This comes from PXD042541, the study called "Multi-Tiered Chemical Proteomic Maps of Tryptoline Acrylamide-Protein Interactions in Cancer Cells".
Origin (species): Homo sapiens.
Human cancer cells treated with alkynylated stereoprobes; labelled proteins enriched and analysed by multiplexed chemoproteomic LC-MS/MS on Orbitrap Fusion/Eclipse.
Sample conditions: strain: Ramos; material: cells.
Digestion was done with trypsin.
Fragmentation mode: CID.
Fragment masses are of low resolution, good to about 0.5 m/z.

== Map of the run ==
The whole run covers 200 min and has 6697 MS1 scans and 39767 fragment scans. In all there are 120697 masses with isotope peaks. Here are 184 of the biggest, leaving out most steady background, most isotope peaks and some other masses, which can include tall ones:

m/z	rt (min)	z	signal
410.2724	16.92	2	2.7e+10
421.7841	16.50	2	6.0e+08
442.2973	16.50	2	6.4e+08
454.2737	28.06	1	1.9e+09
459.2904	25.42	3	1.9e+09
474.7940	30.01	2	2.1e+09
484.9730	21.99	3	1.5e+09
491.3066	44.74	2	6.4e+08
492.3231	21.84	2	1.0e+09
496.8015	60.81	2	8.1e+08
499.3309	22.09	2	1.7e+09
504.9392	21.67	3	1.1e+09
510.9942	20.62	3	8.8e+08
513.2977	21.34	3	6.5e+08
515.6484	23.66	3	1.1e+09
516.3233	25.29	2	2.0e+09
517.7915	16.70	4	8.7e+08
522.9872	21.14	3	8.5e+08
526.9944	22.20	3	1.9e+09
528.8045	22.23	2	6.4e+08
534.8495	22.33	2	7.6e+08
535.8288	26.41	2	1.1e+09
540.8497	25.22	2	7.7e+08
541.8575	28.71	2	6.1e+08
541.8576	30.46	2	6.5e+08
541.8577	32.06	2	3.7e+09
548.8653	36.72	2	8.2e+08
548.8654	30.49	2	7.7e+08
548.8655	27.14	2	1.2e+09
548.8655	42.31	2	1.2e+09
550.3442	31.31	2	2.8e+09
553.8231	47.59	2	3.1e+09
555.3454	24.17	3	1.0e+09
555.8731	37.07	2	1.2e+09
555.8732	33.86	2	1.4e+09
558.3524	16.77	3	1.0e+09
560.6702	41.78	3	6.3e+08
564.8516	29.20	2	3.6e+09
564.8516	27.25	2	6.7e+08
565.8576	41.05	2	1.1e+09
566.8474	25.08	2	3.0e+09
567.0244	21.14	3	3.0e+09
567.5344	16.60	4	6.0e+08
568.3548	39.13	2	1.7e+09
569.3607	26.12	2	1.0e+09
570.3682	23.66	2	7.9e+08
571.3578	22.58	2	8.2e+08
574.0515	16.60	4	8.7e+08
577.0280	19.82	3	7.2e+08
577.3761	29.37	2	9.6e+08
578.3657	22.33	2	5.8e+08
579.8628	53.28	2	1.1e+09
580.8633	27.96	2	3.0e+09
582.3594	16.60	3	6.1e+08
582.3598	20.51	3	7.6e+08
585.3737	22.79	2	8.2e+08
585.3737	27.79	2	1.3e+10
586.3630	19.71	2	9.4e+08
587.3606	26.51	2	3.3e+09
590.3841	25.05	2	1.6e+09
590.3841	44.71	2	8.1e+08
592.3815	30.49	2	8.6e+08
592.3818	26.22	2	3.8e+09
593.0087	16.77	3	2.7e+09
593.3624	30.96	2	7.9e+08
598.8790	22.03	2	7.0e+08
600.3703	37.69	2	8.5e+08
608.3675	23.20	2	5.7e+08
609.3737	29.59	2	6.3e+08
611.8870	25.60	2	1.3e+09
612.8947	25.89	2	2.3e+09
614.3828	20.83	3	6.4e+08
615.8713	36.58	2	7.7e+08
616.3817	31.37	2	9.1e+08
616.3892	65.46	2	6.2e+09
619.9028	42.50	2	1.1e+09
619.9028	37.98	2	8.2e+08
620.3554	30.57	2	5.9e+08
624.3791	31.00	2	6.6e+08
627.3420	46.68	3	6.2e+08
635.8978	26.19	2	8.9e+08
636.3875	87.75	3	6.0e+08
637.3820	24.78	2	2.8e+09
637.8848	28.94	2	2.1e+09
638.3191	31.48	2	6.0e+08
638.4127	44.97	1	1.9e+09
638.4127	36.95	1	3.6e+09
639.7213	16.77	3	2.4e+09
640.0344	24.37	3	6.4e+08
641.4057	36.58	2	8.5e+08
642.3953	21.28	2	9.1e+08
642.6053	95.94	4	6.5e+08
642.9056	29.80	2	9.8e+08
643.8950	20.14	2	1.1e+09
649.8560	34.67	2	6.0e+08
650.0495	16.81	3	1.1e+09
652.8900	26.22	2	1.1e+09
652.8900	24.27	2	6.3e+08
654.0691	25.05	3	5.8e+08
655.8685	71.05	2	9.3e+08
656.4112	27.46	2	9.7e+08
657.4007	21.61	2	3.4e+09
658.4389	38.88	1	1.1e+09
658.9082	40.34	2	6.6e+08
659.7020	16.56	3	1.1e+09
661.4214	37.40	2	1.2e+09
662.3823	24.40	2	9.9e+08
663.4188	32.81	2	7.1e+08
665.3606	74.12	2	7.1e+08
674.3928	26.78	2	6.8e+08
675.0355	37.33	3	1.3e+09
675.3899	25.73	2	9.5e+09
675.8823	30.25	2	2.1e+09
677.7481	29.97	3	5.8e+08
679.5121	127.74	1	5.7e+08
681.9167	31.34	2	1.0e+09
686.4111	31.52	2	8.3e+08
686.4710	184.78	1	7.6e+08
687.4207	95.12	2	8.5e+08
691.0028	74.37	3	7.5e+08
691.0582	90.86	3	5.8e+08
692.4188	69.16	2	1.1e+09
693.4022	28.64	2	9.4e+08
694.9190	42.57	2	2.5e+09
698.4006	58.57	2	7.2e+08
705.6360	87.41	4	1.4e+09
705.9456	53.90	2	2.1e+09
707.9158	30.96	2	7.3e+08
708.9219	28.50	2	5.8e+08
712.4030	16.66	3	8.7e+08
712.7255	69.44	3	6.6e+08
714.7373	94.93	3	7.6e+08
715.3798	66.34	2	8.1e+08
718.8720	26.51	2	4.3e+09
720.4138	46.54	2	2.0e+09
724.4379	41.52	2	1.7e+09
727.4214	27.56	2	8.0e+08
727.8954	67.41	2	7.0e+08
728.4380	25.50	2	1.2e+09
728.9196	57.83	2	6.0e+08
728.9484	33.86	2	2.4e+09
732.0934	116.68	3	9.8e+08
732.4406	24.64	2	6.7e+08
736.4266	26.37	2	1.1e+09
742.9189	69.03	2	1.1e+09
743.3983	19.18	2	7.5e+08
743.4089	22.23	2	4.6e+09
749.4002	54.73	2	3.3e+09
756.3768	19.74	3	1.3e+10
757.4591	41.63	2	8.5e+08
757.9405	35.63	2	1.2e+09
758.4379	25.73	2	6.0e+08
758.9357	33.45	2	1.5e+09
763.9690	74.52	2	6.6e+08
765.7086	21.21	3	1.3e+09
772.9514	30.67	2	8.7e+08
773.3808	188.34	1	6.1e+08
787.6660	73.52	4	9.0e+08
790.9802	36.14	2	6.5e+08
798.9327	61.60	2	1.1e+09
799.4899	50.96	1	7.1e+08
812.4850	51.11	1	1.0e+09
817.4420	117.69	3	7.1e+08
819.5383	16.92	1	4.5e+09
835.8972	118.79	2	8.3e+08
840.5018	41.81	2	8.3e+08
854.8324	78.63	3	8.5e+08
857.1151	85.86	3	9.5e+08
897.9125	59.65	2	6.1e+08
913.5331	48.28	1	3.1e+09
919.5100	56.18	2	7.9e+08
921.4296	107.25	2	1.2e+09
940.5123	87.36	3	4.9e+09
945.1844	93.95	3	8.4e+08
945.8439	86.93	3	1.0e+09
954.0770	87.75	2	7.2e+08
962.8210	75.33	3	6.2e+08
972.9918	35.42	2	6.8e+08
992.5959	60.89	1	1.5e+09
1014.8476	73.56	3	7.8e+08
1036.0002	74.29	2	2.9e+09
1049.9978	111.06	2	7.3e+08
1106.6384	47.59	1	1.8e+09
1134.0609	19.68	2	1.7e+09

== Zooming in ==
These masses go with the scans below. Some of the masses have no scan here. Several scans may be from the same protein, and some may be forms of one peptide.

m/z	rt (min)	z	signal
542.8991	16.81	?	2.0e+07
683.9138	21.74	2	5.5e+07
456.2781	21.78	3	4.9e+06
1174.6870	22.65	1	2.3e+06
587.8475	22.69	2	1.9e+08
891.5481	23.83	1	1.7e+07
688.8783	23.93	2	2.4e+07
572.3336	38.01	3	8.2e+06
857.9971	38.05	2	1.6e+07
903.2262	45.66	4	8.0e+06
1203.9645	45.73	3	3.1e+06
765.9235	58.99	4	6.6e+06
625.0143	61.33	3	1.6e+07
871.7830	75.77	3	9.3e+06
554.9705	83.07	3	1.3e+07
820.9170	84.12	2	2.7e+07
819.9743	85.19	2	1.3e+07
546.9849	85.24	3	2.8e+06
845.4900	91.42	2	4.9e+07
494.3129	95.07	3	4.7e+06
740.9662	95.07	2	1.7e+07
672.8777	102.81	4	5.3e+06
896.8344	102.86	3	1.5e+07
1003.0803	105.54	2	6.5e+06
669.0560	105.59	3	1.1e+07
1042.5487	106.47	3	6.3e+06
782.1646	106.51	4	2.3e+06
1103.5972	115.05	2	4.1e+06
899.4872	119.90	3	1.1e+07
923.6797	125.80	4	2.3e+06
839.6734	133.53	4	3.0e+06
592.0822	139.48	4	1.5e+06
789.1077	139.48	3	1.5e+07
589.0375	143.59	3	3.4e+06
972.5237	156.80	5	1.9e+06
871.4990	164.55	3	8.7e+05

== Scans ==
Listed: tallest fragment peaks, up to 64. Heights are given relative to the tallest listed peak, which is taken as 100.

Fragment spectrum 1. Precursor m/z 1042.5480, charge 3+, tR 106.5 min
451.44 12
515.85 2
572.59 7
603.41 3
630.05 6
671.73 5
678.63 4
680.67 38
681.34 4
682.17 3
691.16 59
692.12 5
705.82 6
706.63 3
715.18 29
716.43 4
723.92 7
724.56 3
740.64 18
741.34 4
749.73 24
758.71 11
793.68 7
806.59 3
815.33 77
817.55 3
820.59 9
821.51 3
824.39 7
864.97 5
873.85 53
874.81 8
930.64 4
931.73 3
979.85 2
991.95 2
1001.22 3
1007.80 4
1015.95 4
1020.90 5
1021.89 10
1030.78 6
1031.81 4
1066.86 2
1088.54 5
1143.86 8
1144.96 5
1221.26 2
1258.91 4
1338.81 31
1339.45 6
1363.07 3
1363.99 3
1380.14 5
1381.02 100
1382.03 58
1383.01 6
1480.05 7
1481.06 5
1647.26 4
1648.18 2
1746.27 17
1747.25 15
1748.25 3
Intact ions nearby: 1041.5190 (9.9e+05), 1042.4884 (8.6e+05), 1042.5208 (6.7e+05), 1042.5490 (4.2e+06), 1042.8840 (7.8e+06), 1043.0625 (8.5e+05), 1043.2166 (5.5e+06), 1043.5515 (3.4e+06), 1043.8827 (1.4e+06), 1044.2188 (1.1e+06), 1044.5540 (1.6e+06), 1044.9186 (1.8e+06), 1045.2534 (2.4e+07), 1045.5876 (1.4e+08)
Putative peptide: [+304.2071]-AQNSDPILDTSSLVPGC[+57.0215]SSVDNIK[+304.2071]
ID confidence: very high, 99%
Other contenders: -
From: DNA-directed RNA polymerase II subunit GRINL1A (POLR2M, P0CAP2)
Marked peaks:
- y1, 451.44
- y3, 678.63
- b10^2, 680.67
- y10^2, 691.16
- b11-H2O^2, 715.18
- y11^2, 740.64
- b12-H2O^2, 758.71
- y4, 793.68
- b13-H2O^2, 815.33
- b5, 820.59
- b5 13C, 821.51
- b14^2, 873.85
- y6, 979.85
- b17-H2O^2, 1021.89
- b7, 1030.78
- b7 13C, 1031.81
- y7, 1066.86
- b8, 1143.86
- b8 13C, 1144.96
- b9, 1258.91
- y10-NH3, 1363.99
- y10, 1381.02
- y10 13C, 1382.03
- y11, 1480.05
- y11 13C, 1481.06
- b14, 1746.27
- b14 13C, 1747.25

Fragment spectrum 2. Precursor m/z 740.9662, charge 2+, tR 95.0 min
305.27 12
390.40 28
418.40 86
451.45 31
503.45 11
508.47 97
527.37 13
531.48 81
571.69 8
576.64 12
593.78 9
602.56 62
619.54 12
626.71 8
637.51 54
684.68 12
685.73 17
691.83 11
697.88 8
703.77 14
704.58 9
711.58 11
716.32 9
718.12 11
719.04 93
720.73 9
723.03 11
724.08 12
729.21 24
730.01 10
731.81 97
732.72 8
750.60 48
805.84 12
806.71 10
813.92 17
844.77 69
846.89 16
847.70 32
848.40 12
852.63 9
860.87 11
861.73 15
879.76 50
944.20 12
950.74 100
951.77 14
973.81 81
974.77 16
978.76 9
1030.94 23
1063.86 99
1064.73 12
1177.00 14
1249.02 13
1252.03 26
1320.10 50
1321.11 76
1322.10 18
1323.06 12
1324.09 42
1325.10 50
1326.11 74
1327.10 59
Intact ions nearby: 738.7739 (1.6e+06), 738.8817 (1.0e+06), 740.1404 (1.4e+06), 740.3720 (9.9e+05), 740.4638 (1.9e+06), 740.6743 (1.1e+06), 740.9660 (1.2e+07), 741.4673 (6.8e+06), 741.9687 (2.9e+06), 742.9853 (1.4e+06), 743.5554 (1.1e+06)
Putative peptide: [+304.2071]-LLAELEGK[+304.2071]
ID confidence: very high, 99%
Other contenders: -
From: TNF receptor-associated factor 1 (TRAF1, Q13077)
Marked peaks:
- a1, 390.40
- b1, 418.40
- y1, 451.45
- a2, 503.45
- y2, 508.47
- b2, 531.48
- b3, 602.56
- y3-H2O, 619.54
- y3, 637.51
- y4, 750.60
- b5, 844.77
- y5-H2O, 861.73
- y5, 879.76
- y6, 950.74
- y6 13C, 951.77
- b6, 973.81
- b6 13C, 974.77
- b7, 1030.94
- y7, 1063.86
- y7 13C, 1064.73

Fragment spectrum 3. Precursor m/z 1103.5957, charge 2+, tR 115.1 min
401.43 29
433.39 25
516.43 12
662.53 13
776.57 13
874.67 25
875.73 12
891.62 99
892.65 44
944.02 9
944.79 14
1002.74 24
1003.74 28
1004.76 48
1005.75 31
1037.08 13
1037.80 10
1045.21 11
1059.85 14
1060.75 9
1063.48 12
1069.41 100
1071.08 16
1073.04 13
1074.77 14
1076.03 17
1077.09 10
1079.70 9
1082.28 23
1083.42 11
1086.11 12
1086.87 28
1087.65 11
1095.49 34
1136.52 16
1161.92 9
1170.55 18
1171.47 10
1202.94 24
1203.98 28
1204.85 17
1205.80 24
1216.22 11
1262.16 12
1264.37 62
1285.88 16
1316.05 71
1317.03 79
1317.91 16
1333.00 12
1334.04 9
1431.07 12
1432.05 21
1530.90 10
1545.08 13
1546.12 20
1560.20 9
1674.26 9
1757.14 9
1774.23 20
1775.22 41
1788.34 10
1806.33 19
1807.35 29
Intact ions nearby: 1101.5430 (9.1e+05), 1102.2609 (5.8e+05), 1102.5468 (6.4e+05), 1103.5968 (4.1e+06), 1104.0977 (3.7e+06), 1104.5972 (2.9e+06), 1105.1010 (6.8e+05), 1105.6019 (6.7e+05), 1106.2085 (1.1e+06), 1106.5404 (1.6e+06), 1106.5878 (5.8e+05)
Putative peptide: [+304.2071]-QTQNDLVTGANLMDIIR
ID confidence: very high, 99%
Other contenders: -
From: Probable ATP-dependent RNA helicase DDX59 (DDX59, Q5T1V6)
Marked peaks:
- y3, 401.43
- b1, 433.39
- y4 or b2-H2O, 516.43
- b3, 662.53
- b4, 776.57
- y7 or b5-NH3, 874.67
- b5, 891.62
- b5 13C, 892.65
- y9, 1002.74
- b6, 1004.76
- b6 13C, 1005.75
- b7-NH3 or y10-NH3, 1086.87
- y11, 1202.94
- y12, 1316.05
- b10, 1333.00
- b10 13C, 1334.04
- y13, 1431.07
- y14, 1545.08
- b12, 1560.20
- y16-NH3, 1757.14
- y16, 1774.23

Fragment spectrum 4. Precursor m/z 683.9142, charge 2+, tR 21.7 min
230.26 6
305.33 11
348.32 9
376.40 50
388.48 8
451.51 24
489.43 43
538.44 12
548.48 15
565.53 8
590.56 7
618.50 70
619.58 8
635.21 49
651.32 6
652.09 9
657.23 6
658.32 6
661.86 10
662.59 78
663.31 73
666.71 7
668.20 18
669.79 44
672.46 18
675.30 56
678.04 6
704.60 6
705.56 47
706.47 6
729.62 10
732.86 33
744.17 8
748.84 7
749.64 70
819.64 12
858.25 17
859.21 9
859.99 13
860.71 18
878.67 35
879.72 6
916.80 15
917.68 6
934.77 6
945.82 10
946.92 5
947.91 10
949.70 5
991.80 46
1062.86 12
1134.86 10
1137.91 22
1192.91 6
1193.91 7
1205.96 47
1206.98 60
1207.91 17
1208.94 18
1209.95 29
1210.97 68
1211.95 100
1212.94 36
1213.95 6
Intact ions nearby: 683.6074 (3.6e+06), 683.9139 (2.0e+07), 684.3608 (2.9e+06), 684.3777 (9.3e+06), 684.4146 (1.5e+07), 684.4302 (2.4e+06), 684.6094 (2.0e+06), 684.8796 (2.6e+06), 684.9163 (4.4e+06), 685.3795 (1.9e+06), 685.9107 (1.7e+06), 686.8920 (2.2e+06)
Putative peptide: [+304.2071]-AIESPNK[+304.2071]
ID confidence: high, 85%
Other contenders: -
Marked peaks:
- a1, 348.32
- b1, 376.40
- y1, 451.51
- b2, 489.43
- y2-NH3, 548.48
- y2, 565.53
- a3, 590.56
- b3, 618.50
- b3 13C, 619.58
- y3, 662.59
- precursor-H2O^2, 675.30
- b4, 705.56
- b4 13C, 706.47
- y4, 749.64
- y5-H2O, 860.71
- y5, 878.67
- y5 13C, 879.72
- b6, 916.80
- b6 13C, 917.68
- y6, 991.80

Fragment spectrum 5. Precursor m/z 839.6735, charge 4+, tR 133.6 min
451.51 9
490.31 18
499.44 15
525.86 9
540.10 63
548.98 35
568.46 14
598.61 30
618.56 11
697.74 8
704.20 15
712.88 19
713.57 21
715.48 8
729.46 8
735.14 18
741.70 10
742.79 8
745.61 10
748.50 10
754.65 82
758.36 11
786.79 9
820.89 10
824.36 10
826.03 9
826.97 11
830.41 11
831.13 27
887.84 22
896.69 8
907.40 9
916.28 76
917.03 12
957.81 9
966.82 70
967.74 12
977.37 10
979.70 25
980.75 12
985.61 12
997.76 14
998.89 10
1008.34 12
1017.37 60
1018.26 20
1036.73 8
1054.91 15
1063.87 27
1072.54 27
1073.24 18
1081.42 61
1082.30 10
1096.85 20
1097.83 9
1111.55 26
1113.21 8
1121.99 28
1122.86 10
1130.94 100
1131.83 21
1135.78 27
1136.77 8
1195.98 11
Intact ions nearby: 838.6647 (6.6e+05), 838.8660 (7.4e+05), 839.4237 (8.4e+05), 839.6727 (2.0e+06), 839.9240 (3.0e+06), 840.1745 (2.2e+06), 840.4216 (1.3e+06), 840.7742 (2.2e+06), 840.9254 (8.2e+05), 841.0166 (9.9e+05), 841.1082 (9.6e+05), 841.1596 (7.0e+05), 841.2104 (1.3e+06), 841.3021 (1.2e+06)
Putative peptide: [+304.2071]-ILSYDTVVQTTGDSWHIPYDEDLVER
ID confidence: very high, 99%
Other contenders: -
From: Mitochondrial ribonuclease P catalytic subunit (PRORP, O15091)
Marked peaks:
- b7^2, 548.98
- y9^2, 568.46
- b8^2, 598.61
- b3, 618.56
- b5, 896.69
- y15^2, 916.28
- y16^2, 966.82
- y17^2, 1017.37
- y18^2, 1081.42
- y19^2, 1130.94

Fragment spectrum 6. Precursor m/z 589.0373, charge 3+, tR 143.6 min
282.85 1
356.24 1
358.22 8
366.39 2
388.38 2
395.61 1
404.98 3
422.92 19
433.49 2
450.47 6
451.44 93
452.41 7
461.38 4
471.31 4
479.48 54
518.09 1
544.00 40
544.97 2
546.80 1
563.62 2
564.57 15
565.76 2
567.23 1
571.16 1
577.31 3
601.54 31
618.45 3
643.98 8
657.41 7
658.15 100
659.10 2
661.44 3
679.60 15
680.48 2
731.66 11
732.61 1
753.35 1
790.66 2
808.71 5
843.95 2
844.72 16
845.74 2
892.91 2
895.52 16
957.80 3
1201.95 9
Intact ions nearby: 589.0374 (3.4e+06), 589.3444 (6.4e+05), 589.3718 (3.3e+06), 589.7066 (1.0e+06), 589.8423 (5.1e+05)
Putative peptide: [+304.2071]-EALLLLEDIK[+304.2071]
ID confidence: very high, 99%
Other contenders: -
From: Mitochondrial ribonuclease P catalytic subunit (PRORP, O15091)
Marked peaks:
- b4^2, 366.39
- y4^2, 404.98
- b5^2, 422.92
- y1, 451.44
- y5^2, 461.38
- b6^2, 479.48
- b7^2, 544.00
- y2, 564.57
- y2 13C, 565.76
- b8^2, 601.54
- b3, 618.45
- b9^2, 658.15
- y3, 679.60
- y3 13C, 680.48
- b4, 731.66
- b4 13C, 732.61
- y4-H2O, 790.66
- y4, 808.71
- b5, 844.72
- b5 13C, 845.74
- b6, 957.80
- b8, 1201.95

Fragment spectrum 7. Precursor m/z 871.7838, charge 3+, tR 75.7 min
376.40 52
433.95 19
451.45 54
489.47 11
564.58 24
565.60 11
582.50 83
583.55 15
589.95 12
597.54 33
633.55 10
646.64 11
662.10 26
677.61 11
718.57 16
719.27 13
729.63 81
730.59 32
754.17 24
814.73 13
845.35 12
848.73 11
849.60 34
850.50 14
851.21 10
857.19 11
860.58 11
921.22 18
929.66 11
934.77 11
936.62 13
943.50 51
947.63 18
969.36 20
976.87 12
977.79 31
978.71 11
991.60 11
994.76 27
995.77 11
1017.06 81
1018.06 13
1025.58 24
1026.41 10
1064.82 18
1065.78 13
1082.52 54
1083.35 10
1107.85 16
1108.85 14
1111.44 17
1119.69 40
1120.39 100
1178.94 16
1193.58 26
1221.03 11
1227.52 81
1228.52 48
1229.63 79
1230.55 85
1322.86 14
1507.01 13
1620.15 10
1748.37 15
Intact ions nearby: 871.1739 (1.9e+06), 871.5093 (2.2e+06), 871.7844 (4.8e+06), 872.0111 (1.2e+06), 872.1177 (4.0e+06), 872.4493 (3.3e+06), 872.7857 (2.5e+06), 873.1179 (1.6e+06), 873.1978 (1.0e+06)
Putative peptide: [+304.2071]-APC[+57.0215]SESQEELALQHFMK[+304.2071]
ID confidence: very high, 99%
Other contenders: -
From: TNF receptor-associated factor 1 (TRAF1, Q13077)
Marked peaks:
- b1, 376.40
- y4^2, 433.95
- y1, 451.45
- y2-H2O, 564.58
- y2-H2O 13C, 565.60
- y2, 582.50
- y2 13C, 583.55
- y7^2, 589.95
- b8^2, 597.54
- b3, 633.55
- y8^2, 646.64
- b9^2, 662.10
- b10^2, 718.57
- y3, 729.63
- y3 13C, 730.59
- b11^2, 754.17
- b5, 849.60
- b5 13C, 850.50
- b6, 936.62
- y13^2, 947.63
- y5, 994.76
- y5 13C, 995.77
- b7, 1064.82
- b7 13C, 1065.78
- y6, 1107.85
- y6 13C, 1108.85
- y16^2, 1119.69
- y7, 1178.94
- b8, 1193.58
- b9, 1322.86
- b11, 1507.01

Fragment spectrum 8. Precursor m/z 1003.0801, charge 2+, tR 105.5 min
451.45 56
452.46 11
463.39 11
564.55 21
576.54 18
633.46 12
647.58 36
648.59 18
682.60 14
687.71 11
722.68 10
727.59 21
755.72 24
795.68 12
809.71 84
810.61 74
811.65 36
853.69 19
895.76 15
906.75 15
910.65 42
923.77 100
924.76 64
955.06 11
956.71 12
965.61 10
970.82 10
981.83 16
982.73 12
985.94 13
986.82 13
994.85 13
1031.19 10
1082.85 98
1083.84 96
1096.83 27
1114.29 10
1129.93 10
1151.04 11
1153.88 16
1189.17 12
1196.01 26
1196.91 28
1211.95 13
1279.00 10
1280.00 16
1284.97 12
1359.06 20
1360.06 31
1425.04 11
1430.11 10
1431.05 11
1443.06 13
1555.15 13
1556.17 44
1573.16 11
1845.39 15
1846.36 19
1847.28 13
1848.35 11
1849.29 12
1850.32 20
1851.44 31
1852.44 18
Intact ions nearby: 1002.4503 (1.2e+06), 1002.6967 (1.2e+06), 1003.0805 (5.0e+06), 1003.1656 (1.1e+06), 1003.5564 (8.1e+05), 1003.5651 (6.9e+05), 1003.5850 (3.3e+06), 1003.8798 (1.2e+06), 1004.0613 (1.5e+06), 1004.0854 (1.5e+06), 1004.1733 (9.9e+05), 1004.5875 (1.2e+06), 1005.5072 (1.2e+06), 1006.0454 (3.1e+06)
Putative peptide: [+304.2071]-GTLAYLPEEYIK[+304.2071]
ID confidence: very high, 99%
Other contenders: -
From: Interleukin-1 receptor-associated kinase 1 (IRAK1, P51617)
Marked peaks:
- y1, 451.45
- y1 13C, 452.46
- b2, 463.39
- y2, 564.55
- b3, 576.54
- b4, 647.58
- b4 13C, 648.59
- y3, 727.59
- a6, 895.76
- b6, 923.77
- b6 13C, 924.76
- y6, 1082.85

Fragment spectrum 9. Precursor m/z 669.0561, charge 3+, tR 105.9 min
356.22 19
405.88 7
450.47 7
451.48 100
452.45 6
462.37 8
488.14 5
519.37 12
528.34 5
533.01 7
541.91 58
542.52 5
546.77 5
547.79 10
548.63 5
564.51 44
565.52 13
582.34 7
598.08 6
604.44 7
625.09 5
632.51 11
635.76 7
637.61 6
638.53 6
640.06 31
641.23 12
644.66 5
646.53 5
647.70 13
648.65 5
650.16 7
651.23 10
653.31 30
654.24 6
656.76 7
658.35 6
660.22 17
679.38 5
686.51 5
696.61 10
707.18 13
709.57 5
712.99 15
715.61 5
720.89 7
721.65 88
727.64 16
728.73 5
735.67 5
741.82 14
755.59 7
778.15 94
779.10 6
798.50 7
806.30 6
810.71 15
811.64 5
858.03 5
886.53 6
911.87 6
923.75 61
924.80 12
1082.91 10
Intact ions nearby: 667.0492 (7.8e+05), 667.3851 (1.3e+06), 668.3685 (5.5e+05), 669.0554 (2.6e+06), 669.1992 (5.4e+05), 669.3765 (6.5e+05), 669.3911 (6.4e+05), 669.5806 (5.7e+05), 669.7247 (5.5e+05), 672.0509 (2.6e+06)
Same neutral mass as scan 8, at another charge and at about the same time. Recurring here: that scan's b4, b6, y1, y2, y3 and y6.
Putative peptide: [+304.2071]-GTLAYLPEEYIK[+304.2071]
ID confidence: very high, 99%
Other contenders: -
From: Interleukin-1 receptor-associated kinase 1 (IRAK1, P51617)
Marked peaks:
- y1, 451.48
- y1 13C, 452.45
- b6^2, 462.37
- y6^2, 541.91
- y2, 564.51
- y2 13C, 565.52
- b9^2, 640.06
- b4, 647.70
- b4 13C, 648.65
- y9^2, 715.61
- b10^2, 721.65
- y3, 727.64
- y3 13C, 728.73
- b11^2, 778.15
- b5, 810.71
- b5 13C, 811.64
- b6, 923.75
- b6 13C, 924.80
- y6, 1082.91

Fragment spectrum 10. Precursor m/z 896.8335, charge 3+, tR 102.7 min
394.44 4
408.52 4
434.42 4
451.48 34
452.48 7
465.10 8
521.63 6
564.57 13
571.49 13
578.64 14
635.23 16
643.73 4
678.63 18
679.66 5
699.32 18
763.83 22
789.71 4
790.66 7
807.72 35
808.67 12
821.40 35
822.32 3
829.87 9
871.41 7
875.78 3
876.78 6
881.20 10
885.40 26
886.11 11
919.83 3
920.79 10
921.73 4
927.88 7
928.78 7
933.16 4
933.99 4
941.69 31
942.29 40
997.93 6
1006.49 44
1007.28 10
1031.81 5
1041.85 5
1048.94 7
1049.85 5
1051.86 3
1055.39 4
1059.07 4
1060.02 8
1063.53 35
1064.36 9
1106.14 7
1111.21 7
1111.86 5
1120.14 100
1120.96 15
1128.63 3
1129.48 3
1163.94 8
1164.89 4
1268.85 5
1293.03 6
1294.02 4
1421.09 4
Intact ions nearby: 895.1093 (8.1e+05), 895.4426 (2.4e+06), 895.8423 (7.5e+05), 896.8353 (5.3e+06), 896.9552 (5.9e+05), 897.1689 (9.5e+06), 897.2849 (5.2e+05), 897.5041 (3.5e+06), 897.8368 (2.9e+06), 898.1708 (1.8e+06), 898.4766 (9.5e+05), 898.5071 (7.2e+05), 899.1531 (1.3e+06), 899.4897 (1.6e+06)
Putative peptide: [+304.2071]-EHPFILNLQEDQIENLK[+304.2071]
ID confidence: very high, 99%
Other contenders: -
From: Probable ATP-dependent RNA helicase DDX59 (DDX59, Q5T1V6)
Marked peaks:
- b4^2, 408.52
- y1, 451.48
- y1 13C, 452.48
- b5^2, 465.10
- b6^2, 521.63
- y2, 564.57
- b2, 571.49
- b7^2, 578.64
- b8^2, 635.23
- y3, 678.63
- y3 13C, 679.66
- b9^2, 699.32
- b10^2, 763.83
- y4-H2O, 789.71
- y4-NH3, 790.66
- y4, 807.72
- y4 13C, 808.67
- b11^2, 821.40
- y12^2, 881.20
- b12^2, 885.40
- y5, 920.79
- y5 13C, 921.73
- b13^2, 941.69
- b14^2, 1006.49
- y6-NH3, 1031.81
- b6, 1041.85
- y15^2, 1060.02
- b15^2, 1063.53
- y7, 1163.94
- y7 13C, 1164.89
- b8, 1268.85

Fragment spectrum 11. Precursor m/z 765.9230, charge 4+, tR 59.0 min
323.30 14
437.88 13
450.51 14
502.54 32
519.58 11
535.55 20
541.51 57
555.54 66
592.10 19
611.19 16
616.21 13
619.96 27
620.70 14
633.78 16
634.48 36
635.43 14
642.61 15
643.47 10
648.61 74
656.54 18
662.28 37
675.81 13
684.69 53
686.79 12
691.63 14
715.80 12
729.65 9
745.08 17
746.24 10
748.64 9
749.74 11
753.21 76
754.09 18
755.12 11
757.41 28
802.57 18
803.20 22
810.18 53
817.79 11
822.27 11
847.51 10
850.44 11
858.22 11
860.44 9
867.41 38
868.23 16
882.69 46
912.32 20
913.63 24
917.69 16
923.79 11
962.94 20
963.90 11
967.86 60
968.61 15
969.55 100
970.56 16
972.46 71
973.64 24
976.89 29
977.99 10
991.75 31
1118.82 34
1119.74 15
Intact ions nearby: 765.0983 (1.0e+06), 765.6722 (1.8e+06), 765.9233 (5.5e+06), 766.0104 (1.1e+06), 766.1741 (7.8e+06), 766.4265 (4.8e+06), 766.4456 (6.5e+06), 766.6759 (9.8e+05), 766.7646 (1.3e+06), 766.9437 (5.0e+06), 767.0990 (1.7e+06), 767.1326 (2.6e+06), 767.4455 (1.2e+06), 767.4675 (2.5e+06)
Putative peptide: no confident match

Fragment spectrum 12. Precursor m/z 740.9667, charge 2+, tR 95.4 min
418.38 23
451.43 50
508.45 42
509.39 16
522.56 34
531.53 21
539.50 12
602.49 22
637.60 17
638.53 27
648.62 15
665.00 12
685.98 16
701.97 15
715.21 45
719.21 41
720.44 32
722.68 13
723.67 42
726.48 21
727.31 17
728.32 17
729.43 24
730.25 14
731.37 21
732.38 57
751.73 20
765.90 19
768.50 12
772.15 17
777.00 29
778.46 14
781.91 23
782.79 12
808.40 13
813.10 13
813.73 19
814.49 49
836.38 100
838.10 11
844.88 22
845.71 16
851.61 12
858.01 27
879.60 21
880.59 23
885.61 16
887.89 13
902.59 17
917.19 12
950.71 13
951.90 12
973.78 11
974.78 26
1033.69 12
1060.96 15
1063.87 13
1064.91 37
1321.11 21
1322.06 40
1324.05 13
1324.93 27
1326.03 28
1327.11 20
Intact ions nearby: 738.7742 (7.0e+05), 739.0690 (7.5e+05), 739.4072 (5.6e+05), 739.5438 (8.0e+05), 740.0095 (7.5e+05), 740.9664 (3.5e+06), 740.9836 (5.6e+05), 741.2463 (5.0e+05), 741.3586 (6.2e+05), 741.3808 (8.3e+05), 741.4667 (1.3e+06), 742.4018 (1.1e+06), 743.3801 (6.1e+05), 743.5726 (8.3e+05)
The same precursor as scan 2 and at about the same time. Shared peaks include scan 2's b3, b6, y1, y2, y3, y5, y6 and y7.
Putative peptide: [+304.2071]-LLAELEGK[+304.2071]
ID confidence: very high, 99%
Other contenders: -
From: TNF receptor-associated factor 1 (TRAF1, Q13077)
Marked peaks:
- b1, 418.38
- y1, 451.43
- y2, 508.45
- y2 13C, 509.39
- b2, 531.53
- b3, 602.49
- y3, 637.60
- precursor-H2O^2, 732.38
- y5, 879.60
- y6, 950.71
- b6, 973.78
- y7, 1063.87

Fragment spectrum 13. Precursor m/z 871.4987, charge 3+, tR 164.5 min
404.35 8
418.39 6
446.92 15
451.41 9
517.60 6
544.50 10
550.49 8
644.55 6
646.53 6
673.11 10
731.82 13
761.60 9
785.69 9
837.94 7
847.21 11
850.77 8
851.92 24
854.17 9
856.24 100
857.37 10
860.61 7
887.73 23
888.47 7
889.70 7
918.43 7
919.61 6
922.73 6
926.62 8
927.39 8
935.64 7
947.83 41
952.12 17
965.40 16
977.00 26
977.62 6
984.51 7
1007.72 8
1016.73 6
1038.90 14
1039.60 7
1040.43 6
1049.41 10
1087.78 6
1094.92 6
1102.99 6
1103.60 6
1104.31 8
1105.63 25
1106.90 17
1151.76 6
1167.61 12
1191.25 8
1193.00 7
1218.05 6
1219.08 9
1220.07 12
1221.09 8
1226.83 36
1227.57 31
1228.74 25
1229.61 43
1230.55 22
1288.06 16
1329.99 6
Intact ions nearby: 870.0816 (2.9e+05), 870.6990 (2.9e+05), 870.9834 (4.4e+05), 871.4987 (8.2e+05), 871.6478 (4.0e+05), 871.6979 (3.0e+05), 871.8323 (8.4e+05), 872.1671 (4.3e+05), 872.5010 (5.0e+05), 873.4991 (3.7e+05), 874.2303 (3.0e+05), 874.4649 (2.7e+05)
Putative peptide: [+304.2071]-VLEDQFDEIIVDIATK[+304.2071]R
ID confidence: high, 90%
Other contenders: -
From: Kinetochore-associated protein NSL1 homolog (NSL1, Q96IY1)
Marked peaks:
- b1, 404.35
- y5^2, 446.92
- b3, 646.53
- y10^2, 731.82
- b4 or y4-H2O, 761.60
- b12-H2O^2, 851.92
- y13^2, 926.62
- y6, 1007.72
- y7, 1106.90
- b7, 1151.76
- b16^2, 1220.07

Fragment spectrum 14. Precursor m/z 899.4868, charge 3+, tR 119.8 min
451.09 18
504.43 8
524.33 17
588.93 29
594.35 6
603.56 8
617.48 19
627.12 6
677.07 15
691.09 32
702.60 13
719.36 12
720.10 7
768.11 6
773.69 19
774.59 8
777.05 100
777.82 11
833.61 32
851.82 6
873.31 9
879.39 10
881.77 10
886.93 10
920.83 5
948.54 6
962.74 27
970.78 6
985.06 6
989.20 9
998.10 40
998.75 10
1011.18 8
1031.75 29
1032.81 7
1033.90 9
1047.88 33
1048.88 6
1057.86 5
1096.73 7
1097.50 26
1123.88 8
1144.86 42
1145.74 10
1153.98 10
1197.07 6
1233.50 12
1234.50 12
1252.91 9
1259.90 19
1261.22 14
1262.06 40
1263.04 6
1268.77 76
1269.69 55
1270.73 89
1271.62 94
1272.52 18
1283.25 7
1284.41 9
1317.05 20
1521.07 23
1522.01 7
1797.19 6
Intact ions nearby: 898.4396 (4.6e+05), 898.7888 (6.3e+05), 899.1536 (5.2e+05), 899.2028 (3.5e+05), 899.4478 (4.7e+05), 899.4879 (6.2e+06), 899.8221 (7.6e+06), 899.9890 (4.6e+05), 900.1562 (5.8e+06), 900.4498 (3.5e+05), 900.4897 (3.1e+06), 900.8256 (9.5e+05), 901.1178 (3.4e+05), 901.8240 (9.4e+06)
Putative peptide: [+304.2071]-K[+304.2071]YFEGFGDIEEAVVITDR
ID confidence: very high, 99%
Other contenders: -
From: RNA-binding protein 38 (RBM38, Q9H0Z9)
Marked peaks:
- b2^2, 451.09
- y4, 504.43
- b4^2, 588.93
- y5, 603.56
- b5^2, 617.48
- b6^2, 691.09
- y6, 702.60
- y7, 773.69
- y7 13C, 774.59
- b8^2, 777.05
- b9^2, 833.61
- b11^2, 962.74
- b12-H2O^2, 989.20
- b12^2, 998.10
- y9, 1031.75
- y9 13C, 1032.81
- b3 or b13^2, 1047.88
- b14^2, 1097.50
- y10, 1144.86
- y10 13C, 1145.74
- b15^2, 1153.98
- b17-H2O^2, 1252.91
- y11, 1259.90
- b17^2, 1262.06
- y14, 1521.07
- y14 13C, 1522.01
- y16, 1797.19

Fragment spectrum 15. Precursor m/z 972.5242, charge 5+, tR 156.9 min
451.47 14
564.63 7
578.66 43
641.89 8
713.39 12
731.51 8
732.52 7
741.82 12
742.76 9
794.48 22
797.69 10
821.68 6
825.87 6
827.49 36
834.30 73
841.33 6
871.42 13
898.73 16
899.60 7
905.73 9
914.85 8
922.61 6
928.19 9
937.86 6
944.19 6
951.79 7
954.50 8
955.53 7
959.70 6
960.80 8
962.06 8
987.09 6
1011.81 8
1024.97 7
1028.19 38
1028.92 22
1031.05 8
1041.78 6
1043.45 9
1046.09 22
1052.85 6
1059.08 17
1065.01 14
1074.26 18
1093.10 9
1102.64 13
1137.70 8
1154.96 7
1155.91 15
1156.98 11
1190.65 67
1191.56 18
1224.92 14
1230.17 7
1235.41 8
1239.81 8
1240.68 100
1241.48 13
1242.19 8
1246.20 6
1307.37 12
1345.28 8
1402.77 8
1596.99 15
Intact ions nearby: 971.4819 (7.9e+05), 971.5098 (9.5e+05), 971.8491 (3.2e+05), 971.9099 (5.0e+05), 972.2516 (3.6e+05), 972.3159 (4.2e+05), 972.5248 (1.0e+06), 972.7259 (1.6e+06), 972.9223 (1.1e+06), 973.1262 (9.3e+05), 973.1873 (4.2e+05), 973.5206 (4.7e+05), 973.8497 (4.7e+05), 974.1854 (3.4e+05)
Putative peptide: [+304.2071]-GK[+304.2071]EIDLESIFSLNPDLVPDEEIEPSPETPPPPASSAK[+304.2071] isolated at M+1
ID confidence: high, 85%
Other contenders: -
From: Kinesin-like protein KIF2A (KIF2A, O00139)
Marked peaks:
- y1, 451.47
- y9^2, 578.66
- b9^2, 797.69
- y14^2, 834.30
- b10^2, 871.42
- y15^2, 898.73
- b3-H2O, 905.73
- b11^2, 914.85
- b13^2, 1028.19
- y8-NH3, 1041.78
- y9-H2O, 1137.70
- y9, 1155.91
- y9 13C, 1156.98
- b17^2, 1240.68

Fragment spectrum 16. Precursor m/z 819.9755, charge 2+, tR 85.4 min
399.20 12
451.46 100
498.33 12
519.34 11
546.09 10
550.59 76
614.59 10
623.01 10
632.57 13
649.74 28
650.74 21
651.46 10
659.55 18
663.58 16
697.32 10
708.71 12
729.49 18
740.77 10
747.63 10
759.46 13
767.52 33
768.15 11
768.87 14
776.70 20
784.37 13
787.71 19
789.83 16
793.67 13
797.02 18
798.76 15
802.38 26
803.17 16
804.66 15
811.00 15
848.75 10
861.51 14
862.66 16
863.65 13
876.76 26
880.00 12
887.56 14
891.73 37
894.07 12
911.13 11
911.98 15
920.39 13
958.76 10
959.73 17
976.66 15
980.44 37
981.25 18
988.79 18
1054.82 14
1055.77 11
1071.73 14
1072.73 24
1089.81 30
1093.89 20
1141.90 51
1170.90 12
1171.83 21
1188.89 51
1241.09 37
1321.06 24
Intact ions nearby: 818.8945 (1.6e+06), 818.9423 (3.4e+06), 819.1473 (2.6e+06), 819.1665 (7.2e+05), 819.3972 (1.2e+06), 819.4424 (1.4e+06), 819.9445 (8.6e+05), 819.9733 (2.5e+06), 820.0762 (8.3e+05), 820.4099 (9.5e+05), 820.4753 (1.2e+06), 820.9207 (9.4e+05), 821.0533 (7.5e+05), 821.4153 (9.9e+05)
Putative peptide: NNGIVSYDLLVK[+304.2071]
ID confidence: very high, 99%
Other contenders: -
From: Mitochondrial ribonuclease P catalytic subunit (PRORP, O15091)
Marked peaks:
- y1, 451.46
- b5, 498.33
- y2, 550.59
- y3, 663.58
- y4, 776.70
- y5, 891.73
- b9-NH3, 959.73
- b9, 976.66
- y6, 1054.82
- y6 13C, 1055.77
- b10-H2O, 1071.73
- b10-NH3, 1072.73
- b10, 1089.81
- y7, 1141.90
- b11-H2O, 1170.90
- b11-NH3, 1171.83
- b11, 1188.89
- y8, 1241.09

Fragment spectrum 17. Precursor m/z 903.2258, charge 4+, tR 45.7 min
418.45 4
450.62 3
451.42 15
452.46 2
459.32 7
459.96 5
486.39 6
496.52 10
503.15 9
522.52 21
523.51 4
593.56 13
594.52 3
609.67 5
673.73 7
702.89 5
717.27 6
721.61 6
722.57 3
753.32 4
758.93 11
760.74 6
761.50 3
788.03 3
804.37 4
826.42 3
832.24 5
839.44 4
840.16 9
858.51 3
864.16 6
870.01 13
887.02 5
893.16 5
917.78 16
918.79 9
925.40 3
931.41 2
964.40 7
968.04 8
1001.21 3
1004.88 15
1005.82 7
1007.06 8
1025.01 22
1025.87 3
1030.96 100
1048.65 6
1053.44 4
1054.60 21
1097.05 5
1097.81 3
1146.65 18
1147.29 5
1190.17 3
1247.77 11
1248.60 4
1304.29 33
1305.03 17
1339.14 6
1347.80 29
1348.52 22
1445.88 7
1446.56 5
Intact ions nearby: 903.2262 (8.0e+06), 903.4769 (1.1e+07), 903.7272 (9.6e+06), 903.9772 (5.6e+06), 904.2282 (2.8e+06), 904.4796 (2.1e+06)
Putative peptide: [+304.2071]-ARPSQFPEQSSSAQQNGSVSDISPVQAAK[+304.2071]
ID confidence: very high, 99%
Other contenders: -
From: Kinesin-like protein KIF2A (KIF2A, O00139)
Marked peaks:
- y1, 451.42
- y1 13C, 452.46
- b6^2, 496.52
- y7^2, 503.15
- y2, 522.52
- y2 13C, 523.51
- y3, 593.56
- y3 13C, 594.52
- b8^2, 609.67
- y4, 721.61
- y4 13C, 722.57
- y6, 917.78
- y6 13C, 918.79
- y7, 1004.88
- y7 13C, 1005.82

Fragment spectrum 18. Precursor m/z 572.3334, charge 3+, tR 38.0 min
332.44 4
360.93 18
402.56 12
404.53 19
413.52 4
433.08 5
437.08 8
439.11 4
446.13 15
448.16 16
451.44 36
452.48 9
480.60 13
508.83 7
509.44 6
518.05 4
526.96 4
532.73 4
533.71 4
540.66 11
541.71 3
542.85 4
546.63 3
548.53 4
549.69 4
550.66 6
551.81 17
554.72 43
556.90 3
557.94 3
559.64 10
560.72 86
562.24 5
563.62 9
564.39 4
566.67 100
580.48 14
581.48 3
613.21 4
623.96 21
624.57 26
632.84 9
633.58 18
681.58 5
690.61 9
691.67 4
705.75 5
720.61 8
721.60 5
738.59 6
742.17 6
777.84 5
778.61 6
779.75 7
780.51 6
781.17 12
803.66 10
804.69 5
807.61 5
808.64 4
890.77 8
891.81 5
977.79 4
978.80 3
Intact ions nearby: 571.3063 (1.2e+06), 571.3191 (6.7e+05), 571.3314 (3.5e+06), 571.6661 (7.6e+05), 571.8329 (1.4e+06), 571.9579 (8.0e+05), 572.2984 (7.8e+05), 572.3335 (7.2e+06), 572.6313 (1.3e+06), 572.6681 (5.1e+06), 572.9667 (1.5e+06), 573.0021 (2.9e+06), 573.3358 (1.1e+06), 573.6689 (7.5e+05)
Putative peptide: [+304.2071]-NLTGLSSGTEK[+304.2071]
ID confidence: very high, 99%
Other contenders: -
From: DNA-directed RNA polymerase II subunit GRINL1A (POLR2M, P0CAP2)
Marked peaks:
- b5^2, 402.56
- y5-H2O^2, 404.53
- y5^2, 413.52
- b6^2, 446.13
- y1, 451.44
- y1 13C, 452.48
- b7-H2O^2, 480.60
- b9-H2O^2, 559.64
- precursor-H2O^3, 566.67
- y2, 580.48
- y2 13C, 581.48
- b10-H2O^2, 623.96
- b3, 633.58
- y3, 681.58
- b4, 690.61
- b4 13C, 691.67
- y4-H2O, 720.61
- y4, 738.59
- b5, 803.66
- b5 13C, 804.69
- y5-H2O, 807.61
- b6, 890.77
- b6 13C, 891.81
- b7, 977.79

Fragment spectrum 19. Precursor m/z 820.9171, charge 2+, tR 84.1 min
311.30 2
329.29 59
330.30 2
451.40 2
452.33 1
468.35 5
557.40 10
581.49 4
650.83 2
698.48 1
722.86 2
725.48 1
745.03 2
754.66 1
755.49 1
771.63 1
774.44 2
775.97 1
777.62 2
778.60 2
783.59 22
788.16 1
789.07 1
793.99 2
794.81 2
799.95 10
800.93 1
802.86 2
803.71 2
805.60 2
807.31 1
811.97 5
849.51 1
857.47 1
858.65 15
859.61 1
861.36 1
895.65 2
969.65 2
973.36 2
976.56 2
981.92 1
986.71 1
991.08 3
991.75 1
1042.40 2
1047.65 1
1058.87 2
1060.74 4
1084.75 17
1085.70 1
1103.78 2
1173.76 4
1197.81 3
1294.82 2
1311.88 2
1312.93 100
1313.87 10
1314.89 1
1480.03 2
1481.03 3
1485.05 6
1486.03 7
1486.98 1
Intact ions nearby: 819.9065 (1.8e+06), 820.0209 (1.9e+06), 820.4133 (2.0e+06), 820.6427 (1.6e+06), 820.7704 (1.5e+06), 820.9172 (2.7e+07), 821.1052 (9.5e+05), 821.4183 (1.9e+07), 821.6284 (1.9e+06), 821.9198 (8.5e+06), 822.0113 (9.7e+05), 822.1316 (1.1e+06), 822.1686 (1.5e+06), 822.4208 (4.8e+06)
Putative peptide: [+304.2071]-YISDWDLDPGR
ID confidence: very high, 99%
Other contenders: -
From: Single-stranded DNA cytosine deaminase (AICDA, Q9GZX7)
Marked peaks:
- y3, 329.29
- b1, 468.35
- y5, 557.40
- b2, 581.49
- b4, 783.59
- precursor-H2O^2, 811.97
- y7, 858.65
- y7 13C, 859.61
- y8, 973.36
- y9, 1060.74
- b6, 1084.75
- b6 13C, 1085.70
- y10, 1173.76
- b7, 1197.81
- b8, 1312.93
- b8 13C, 1313.87

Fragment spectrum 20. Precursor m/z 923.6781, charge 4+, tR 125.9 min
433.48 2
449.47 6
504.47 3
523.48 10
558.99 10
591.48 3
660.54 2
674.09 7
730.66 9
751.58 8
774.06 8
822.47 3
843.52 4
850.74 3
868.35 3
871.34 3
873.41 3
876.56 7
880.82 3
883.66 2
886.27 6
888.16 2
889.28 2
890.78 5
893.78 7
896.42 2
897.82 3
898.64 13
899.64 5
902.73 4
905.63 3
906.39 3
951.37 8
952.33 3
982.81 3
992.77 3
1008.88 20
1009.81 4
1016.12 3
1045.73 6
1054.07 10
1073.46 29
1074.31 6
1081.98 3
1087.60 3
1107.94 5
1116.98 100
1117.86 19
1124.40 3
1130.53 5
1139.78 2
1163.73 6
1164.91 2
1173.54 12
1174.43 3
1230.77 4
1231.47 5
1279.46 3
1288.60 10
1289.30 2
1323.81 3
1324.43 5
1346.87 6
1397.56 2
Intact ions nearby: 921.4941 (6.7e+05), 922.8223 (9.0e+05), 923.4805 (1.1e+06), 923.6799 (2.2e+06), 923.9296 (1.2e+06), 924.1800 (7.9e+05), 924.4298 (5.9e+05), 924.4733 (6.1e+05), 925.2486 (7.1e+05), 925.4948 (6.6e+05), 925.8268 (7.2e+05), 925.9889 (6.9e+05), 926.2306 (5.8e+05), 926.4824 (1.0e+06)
Putative peptide: [+304.2071]-QASC[+57.0215]FFADDISEDDPFLLYATLHSGN[+0.9840]HC[+57.0215]R
ID confidence: high, 90%
Other contenders: -
From: Mitochondrial ribonuclease P catalytic subunit (PRORP, O15091)
Marked peaks:
- b1, 433.48
- b2, 504.47
- b6^2, 523.48
- b7^2, 558.99
- b3, 591.48
- b10^2, 730.66
- b4, 751.58
- b5, 898.64
- b5 13C, 899.64
- y17^2, 1008.88
- b6, 1045.73
- y18^2, 1073.46
- y19^2 or b7, 1116.98
- b28^3 or y20^2, 1173.54
- y22^2, 1288.60
- y23^2, 1324.43
- b9, 1346.87

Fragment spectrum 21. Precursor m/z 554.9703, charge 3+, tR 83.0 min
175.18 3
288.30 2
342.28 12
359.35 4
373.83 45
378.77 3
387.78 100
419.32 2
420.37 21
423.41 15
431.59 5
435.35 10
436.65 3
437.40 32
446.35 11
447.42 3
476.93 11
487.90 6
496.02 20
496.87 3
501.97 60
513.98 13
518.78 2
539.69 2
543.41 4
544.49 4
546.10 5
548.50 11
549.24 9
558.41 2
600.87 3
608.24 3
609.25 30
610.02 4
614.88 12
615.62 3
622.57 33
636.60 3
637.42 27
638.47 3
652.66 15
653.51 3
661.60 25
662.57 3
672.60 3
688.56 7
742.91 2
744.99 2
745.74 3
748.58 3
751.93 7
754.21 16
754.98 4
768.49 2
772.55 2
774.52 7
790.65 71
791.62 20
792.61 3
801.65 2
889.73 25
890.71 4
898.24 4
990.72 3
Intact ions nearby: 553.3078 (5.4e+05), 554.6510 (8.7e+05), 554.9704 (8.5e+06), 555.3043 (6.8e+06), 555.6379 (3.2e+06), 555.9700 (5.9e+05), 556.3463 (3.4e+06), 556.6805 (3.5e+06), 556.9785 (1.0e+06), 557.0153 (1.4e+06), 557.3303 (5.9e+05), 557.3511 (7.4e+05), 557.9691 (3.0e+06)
Putative peptide: [+304.2071]-N[+0.9840]GC[+57.0215]HVELLFLR
ID confidence: very high, 98%
Other contenders: -
From: Single-stranded DNA cytosine deaminase (AICDA, Q9GZX7)
Marked peaks:
- y1, 175.18
- y2, 288.30
- b4^2, 387.78
- b1, 420.37
- y3, 435.35
- b5^2, 437.40
- b6^2, 501.97
- y8^2, 513.98
- y4, 548.50
- precursor-H2O^3, 549.24
- b7^2, 558.41
- b8^2, 614.88
- y10^2, 622.57
- b3, 637.42
- b3 13C, 638.47
- y5, 661.60
- y5 13C, 662.57
- b9^2, 688.56
- b10^2, 744.99
- b4, 774.52
- y6, 790.65
- y6 13C, 791.62
- y7, 889.73
- y7 13C, 890.71

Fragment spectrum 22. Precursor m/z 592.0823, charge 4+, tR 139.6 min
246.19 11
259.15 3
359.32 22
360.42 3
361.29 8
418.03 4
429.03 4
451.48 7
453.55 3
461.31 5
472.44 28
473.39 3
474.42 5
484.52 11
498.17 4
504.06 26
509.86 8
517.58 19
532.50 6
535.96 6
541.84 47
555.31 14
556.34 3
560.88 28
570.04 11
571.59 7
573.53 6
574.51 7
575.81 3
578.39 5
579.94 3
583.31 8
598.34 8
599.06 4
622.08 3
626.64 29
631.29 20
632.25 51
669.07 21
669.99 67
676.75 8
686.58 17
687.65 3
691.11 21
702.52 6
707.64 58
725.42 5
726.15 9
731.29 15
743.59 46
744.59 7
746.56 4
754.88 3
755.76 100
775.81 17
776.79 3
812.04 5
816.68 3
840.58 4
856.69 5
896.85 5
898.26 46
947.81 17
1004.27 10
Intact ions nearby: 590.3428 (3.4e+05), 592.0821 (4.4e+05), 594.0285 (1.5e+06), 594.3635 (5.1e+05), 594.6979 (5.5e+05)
Putative peptide: [+304.2071]-RQESGYLIEEIGDVLLAR
ID confidence: very high, 99%
Other contenders: -
From: Rho guanine nucleotide exchange factor 1 (ARHGEF1, Q92888)
Marked peaks:
- y2, 246.19
- y3, 359.32
- y3 13C, 360.42
- y4, 472.44
- y4 13C, 473.39
- y9-H2O^2, 484.52
- b7^2, 570.04
- y5, 571.59
- b8^2, 626.64
- y6, 686.58
- y6 13C, 687.65
- b9^2, 691.11
- y7, 743.59
- y7 13C, 744.59
- b10^2, 755.76
- b11^2, 812.04
- b12^2, 840.58
- y8, 856.69
- b13^2, 898.26
- b14^2, 947.81
- b15^2, 1004.27

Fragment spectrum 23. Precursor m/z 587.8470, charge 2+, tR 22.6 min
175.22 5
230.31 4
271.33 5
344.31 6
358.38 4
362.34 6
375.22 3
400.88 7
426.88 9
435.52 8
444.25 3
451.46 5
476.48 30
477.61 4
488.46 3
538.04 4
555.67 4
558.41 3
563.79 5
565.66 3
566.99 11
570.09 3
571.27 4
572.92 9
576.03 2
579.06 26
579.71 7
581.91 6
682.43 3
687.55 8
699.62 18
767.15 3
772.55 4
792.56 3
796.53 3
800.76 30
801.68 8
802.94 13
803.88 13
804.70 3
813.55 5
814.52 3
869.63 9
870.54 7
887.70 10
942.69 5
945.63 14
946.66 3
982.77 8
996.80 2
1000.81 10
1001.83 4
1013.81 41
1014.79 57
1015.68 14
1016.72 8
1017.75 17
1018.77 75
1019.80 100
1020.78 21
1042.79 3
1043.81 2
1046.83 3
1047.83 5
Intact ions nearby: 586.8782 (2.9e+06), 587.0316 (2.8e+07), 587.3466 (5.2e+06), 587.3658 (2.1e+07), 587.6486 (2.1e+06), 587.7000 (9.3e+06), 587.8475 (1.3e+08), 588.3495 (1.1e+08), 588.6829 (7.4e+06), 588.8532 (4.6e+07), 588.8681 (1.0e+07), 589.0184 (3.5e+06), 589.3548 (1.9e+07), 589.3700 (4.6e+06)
Putative peptide: [+304.2071]-GNPNLSLR
ID confidence: very high, 99%
Other contenders: -
From: Single-stranded DNA cytosine deaminase (AICDA, Q9GZX7)
Marked peaks:
- y1, 175.22
- y2-NH3, 271.33
- y3-NH3, 358.38
- b1, 362.34
- b2, 476.48
- b2 13C, 477.61
- y4, 488.46
- precursor-H2O^2, 579.06
- b4, 687.55
- y6, 699.62
- y7-NH3, 796.53
- b5, 800.76
- b5 13C, 801.68
- y7, 813.55
- y7 13C, 814.52
- b6-H2O, 869.63
- b6, 887.70
- b7-H2O, 982.77
- b7, 1000.81
- b7 13C, 1001.83

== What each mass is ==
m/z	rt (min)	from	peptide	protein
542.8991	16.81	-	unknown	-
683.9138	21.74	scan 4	[+304.2071]-AIESPNK[+304.2071]	-
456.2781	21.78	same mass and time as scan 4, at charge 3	[+304.2071]-AIESPNK[+304.2071]	-
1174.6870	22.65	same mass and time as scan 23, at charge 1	[+304.2071]-GNPNLSLR	AICDA
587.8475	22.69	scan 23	[+304.2071]-GNPNLSLR	AICDA
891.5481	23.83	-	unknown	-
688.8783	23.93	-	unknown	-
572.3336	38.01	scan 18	[+304.2071]-NLTGLSSGTEK[+304.2071]	POLR2M
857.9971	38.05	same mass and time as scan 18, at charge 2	[+304.2071]-NLTGLSSGTEK[+304.2071]	POLR2M
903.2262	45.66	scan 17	[+304.2071]-ARPSQFPEQSSSAQQNGSVSDISPVQAAK[+304.2071]	KIF2A
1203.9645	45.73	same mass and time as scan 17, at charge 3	[+304.2071]-ARPSQFPEQSSSAQQNGSVSDISPVQAAK[+304.2071]	KIF2A
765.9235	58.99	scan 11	unknown	-
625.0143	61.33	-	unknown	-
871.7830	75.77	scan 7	[+304.2071]-APC[+57.0215]SESQEELALQHFMK[+304.2071]	TRAF1
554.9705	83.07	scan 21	[+304.2071]-N[+0.9840]GC[+57.0215]HVELLFLR	AICDA
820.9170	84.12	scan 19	[+304.2071]-YISDWDLDPGR	AICDA
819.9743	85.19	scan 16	NNGIVSYDLLVK[+304.2071]	PRORP
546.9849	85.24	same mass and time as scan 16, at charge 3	NNGIVSYDLLVK[+304.2071]	PRORP
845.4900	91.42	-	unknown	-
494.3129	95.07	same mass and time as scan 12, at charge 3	[+304.2071]-LLAELEGK[+304.2071]	TRAF1
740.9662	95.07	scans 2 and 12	[+304.2071]-LLAELEGK[+304.2071]	TRAF1
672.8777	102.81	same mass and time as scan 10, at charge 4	[+304.2071]-EHPFILNLQEDQIENLK[+304.2071]	DDX59
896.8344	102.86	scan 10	[+304.2071]-EHPFILNLQEDQIENLK[+304.2071]	DDX59
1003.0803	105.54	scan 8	[+304.2071]-GTLAYLPEEYIK[+304.2071]	IRAK1
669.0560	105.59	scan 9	[+304.2071]-GTLAYLPEEYIK[+304.2071]	IRAK1
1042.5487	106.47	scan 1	[+304.2071]-AQNSDPILDTSSLVPGC[+57.0215]SSVDNIK[+304.2071]	POLR2M
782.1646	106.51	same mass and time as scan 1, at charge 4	[+304.2071]-AQNSDPILDTSSLVPGC[+57.0215]SSVDNIK[+304.2071]	POLR2M
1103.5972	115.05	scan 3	[+304.2071]-QTQNDLVTGANLMDIIR	DDX59
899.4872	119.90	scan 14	[+304.2071]-K[+304.2071]YFEGFGDIEEAVVITDR	RBM38
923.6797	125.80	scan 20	[+304.2071]-QASC[+57.0215]FFADDISEDDPFLLYATLHSGN[+0.9840]HC[+57.0215]R	PRORP
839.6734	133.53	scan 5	[+304.2071]-ILSYDTVVQTTGDSWHIPYDEDLVER	PRORP
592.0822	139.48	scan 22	[+304.2071]-RQESGYLIEEIGDVLLAR	ARHGEF1
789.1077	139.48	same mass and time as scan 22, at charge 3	[+304.2071]-RQESGYLIEEIGDVLLAR	ARHGEF1
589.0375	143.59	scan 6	[+304.2071]-EALLLLEDIK[+304.2071]	PRORP
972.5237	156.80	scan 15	[+304.2071]-GK[+304.2071]EIDLESIFSLNPDLVPDEEIEPSPETPPPPASSAK[+304.2071] isolated at M+1	KIF2A
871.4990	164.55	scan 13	[+304.2071]-VLEDQFDEIIVDIATK[+304.2071]R	NSL1

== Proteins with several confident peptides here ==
- Scans 1 and 18: 2 peptides of DNA-directed RNA polymerase II subunit GRINL1A (POLR2M, P0CAP2). These scans cover residues 99-122 and 217-227 of its 368 residues.
- Scans 2, 7 and 12: 2 peptides of TNF receptor-associated factor 1 (TRAF1, Q13077). These scans cover residues 167-183 and 186-193 of its 416 residues.
- Scans 3 and 10: 2 peptides of Probable ATP-dependent RNA helicase DDX59 (DDX59, Q5T1V6). These scans cover residues 170-186 and 594-610 of its 619 residues.
- Scans 5, 6, 16 and 20: 4 peptides of Mitochondrial ribonuclease P catalytic subunit (PRORP, O15091). These scans cover residues 169-180, 228-237, 466-494 and 542-567 of its 583 residues.
- Scans 15 and 17: 2 peptides of Kinesin-like protein KIF2A (KIF2A, O00139). These scans cover residues 51-87 and 118-146 of its 706 residues.
- Scans 19, 21 and 23: 3 peptides of Single-stranded DNA cytosine deaminase (AICDA, Q9GZX7). These scans cover residues 53-74 and 100-107 of its 198 residues.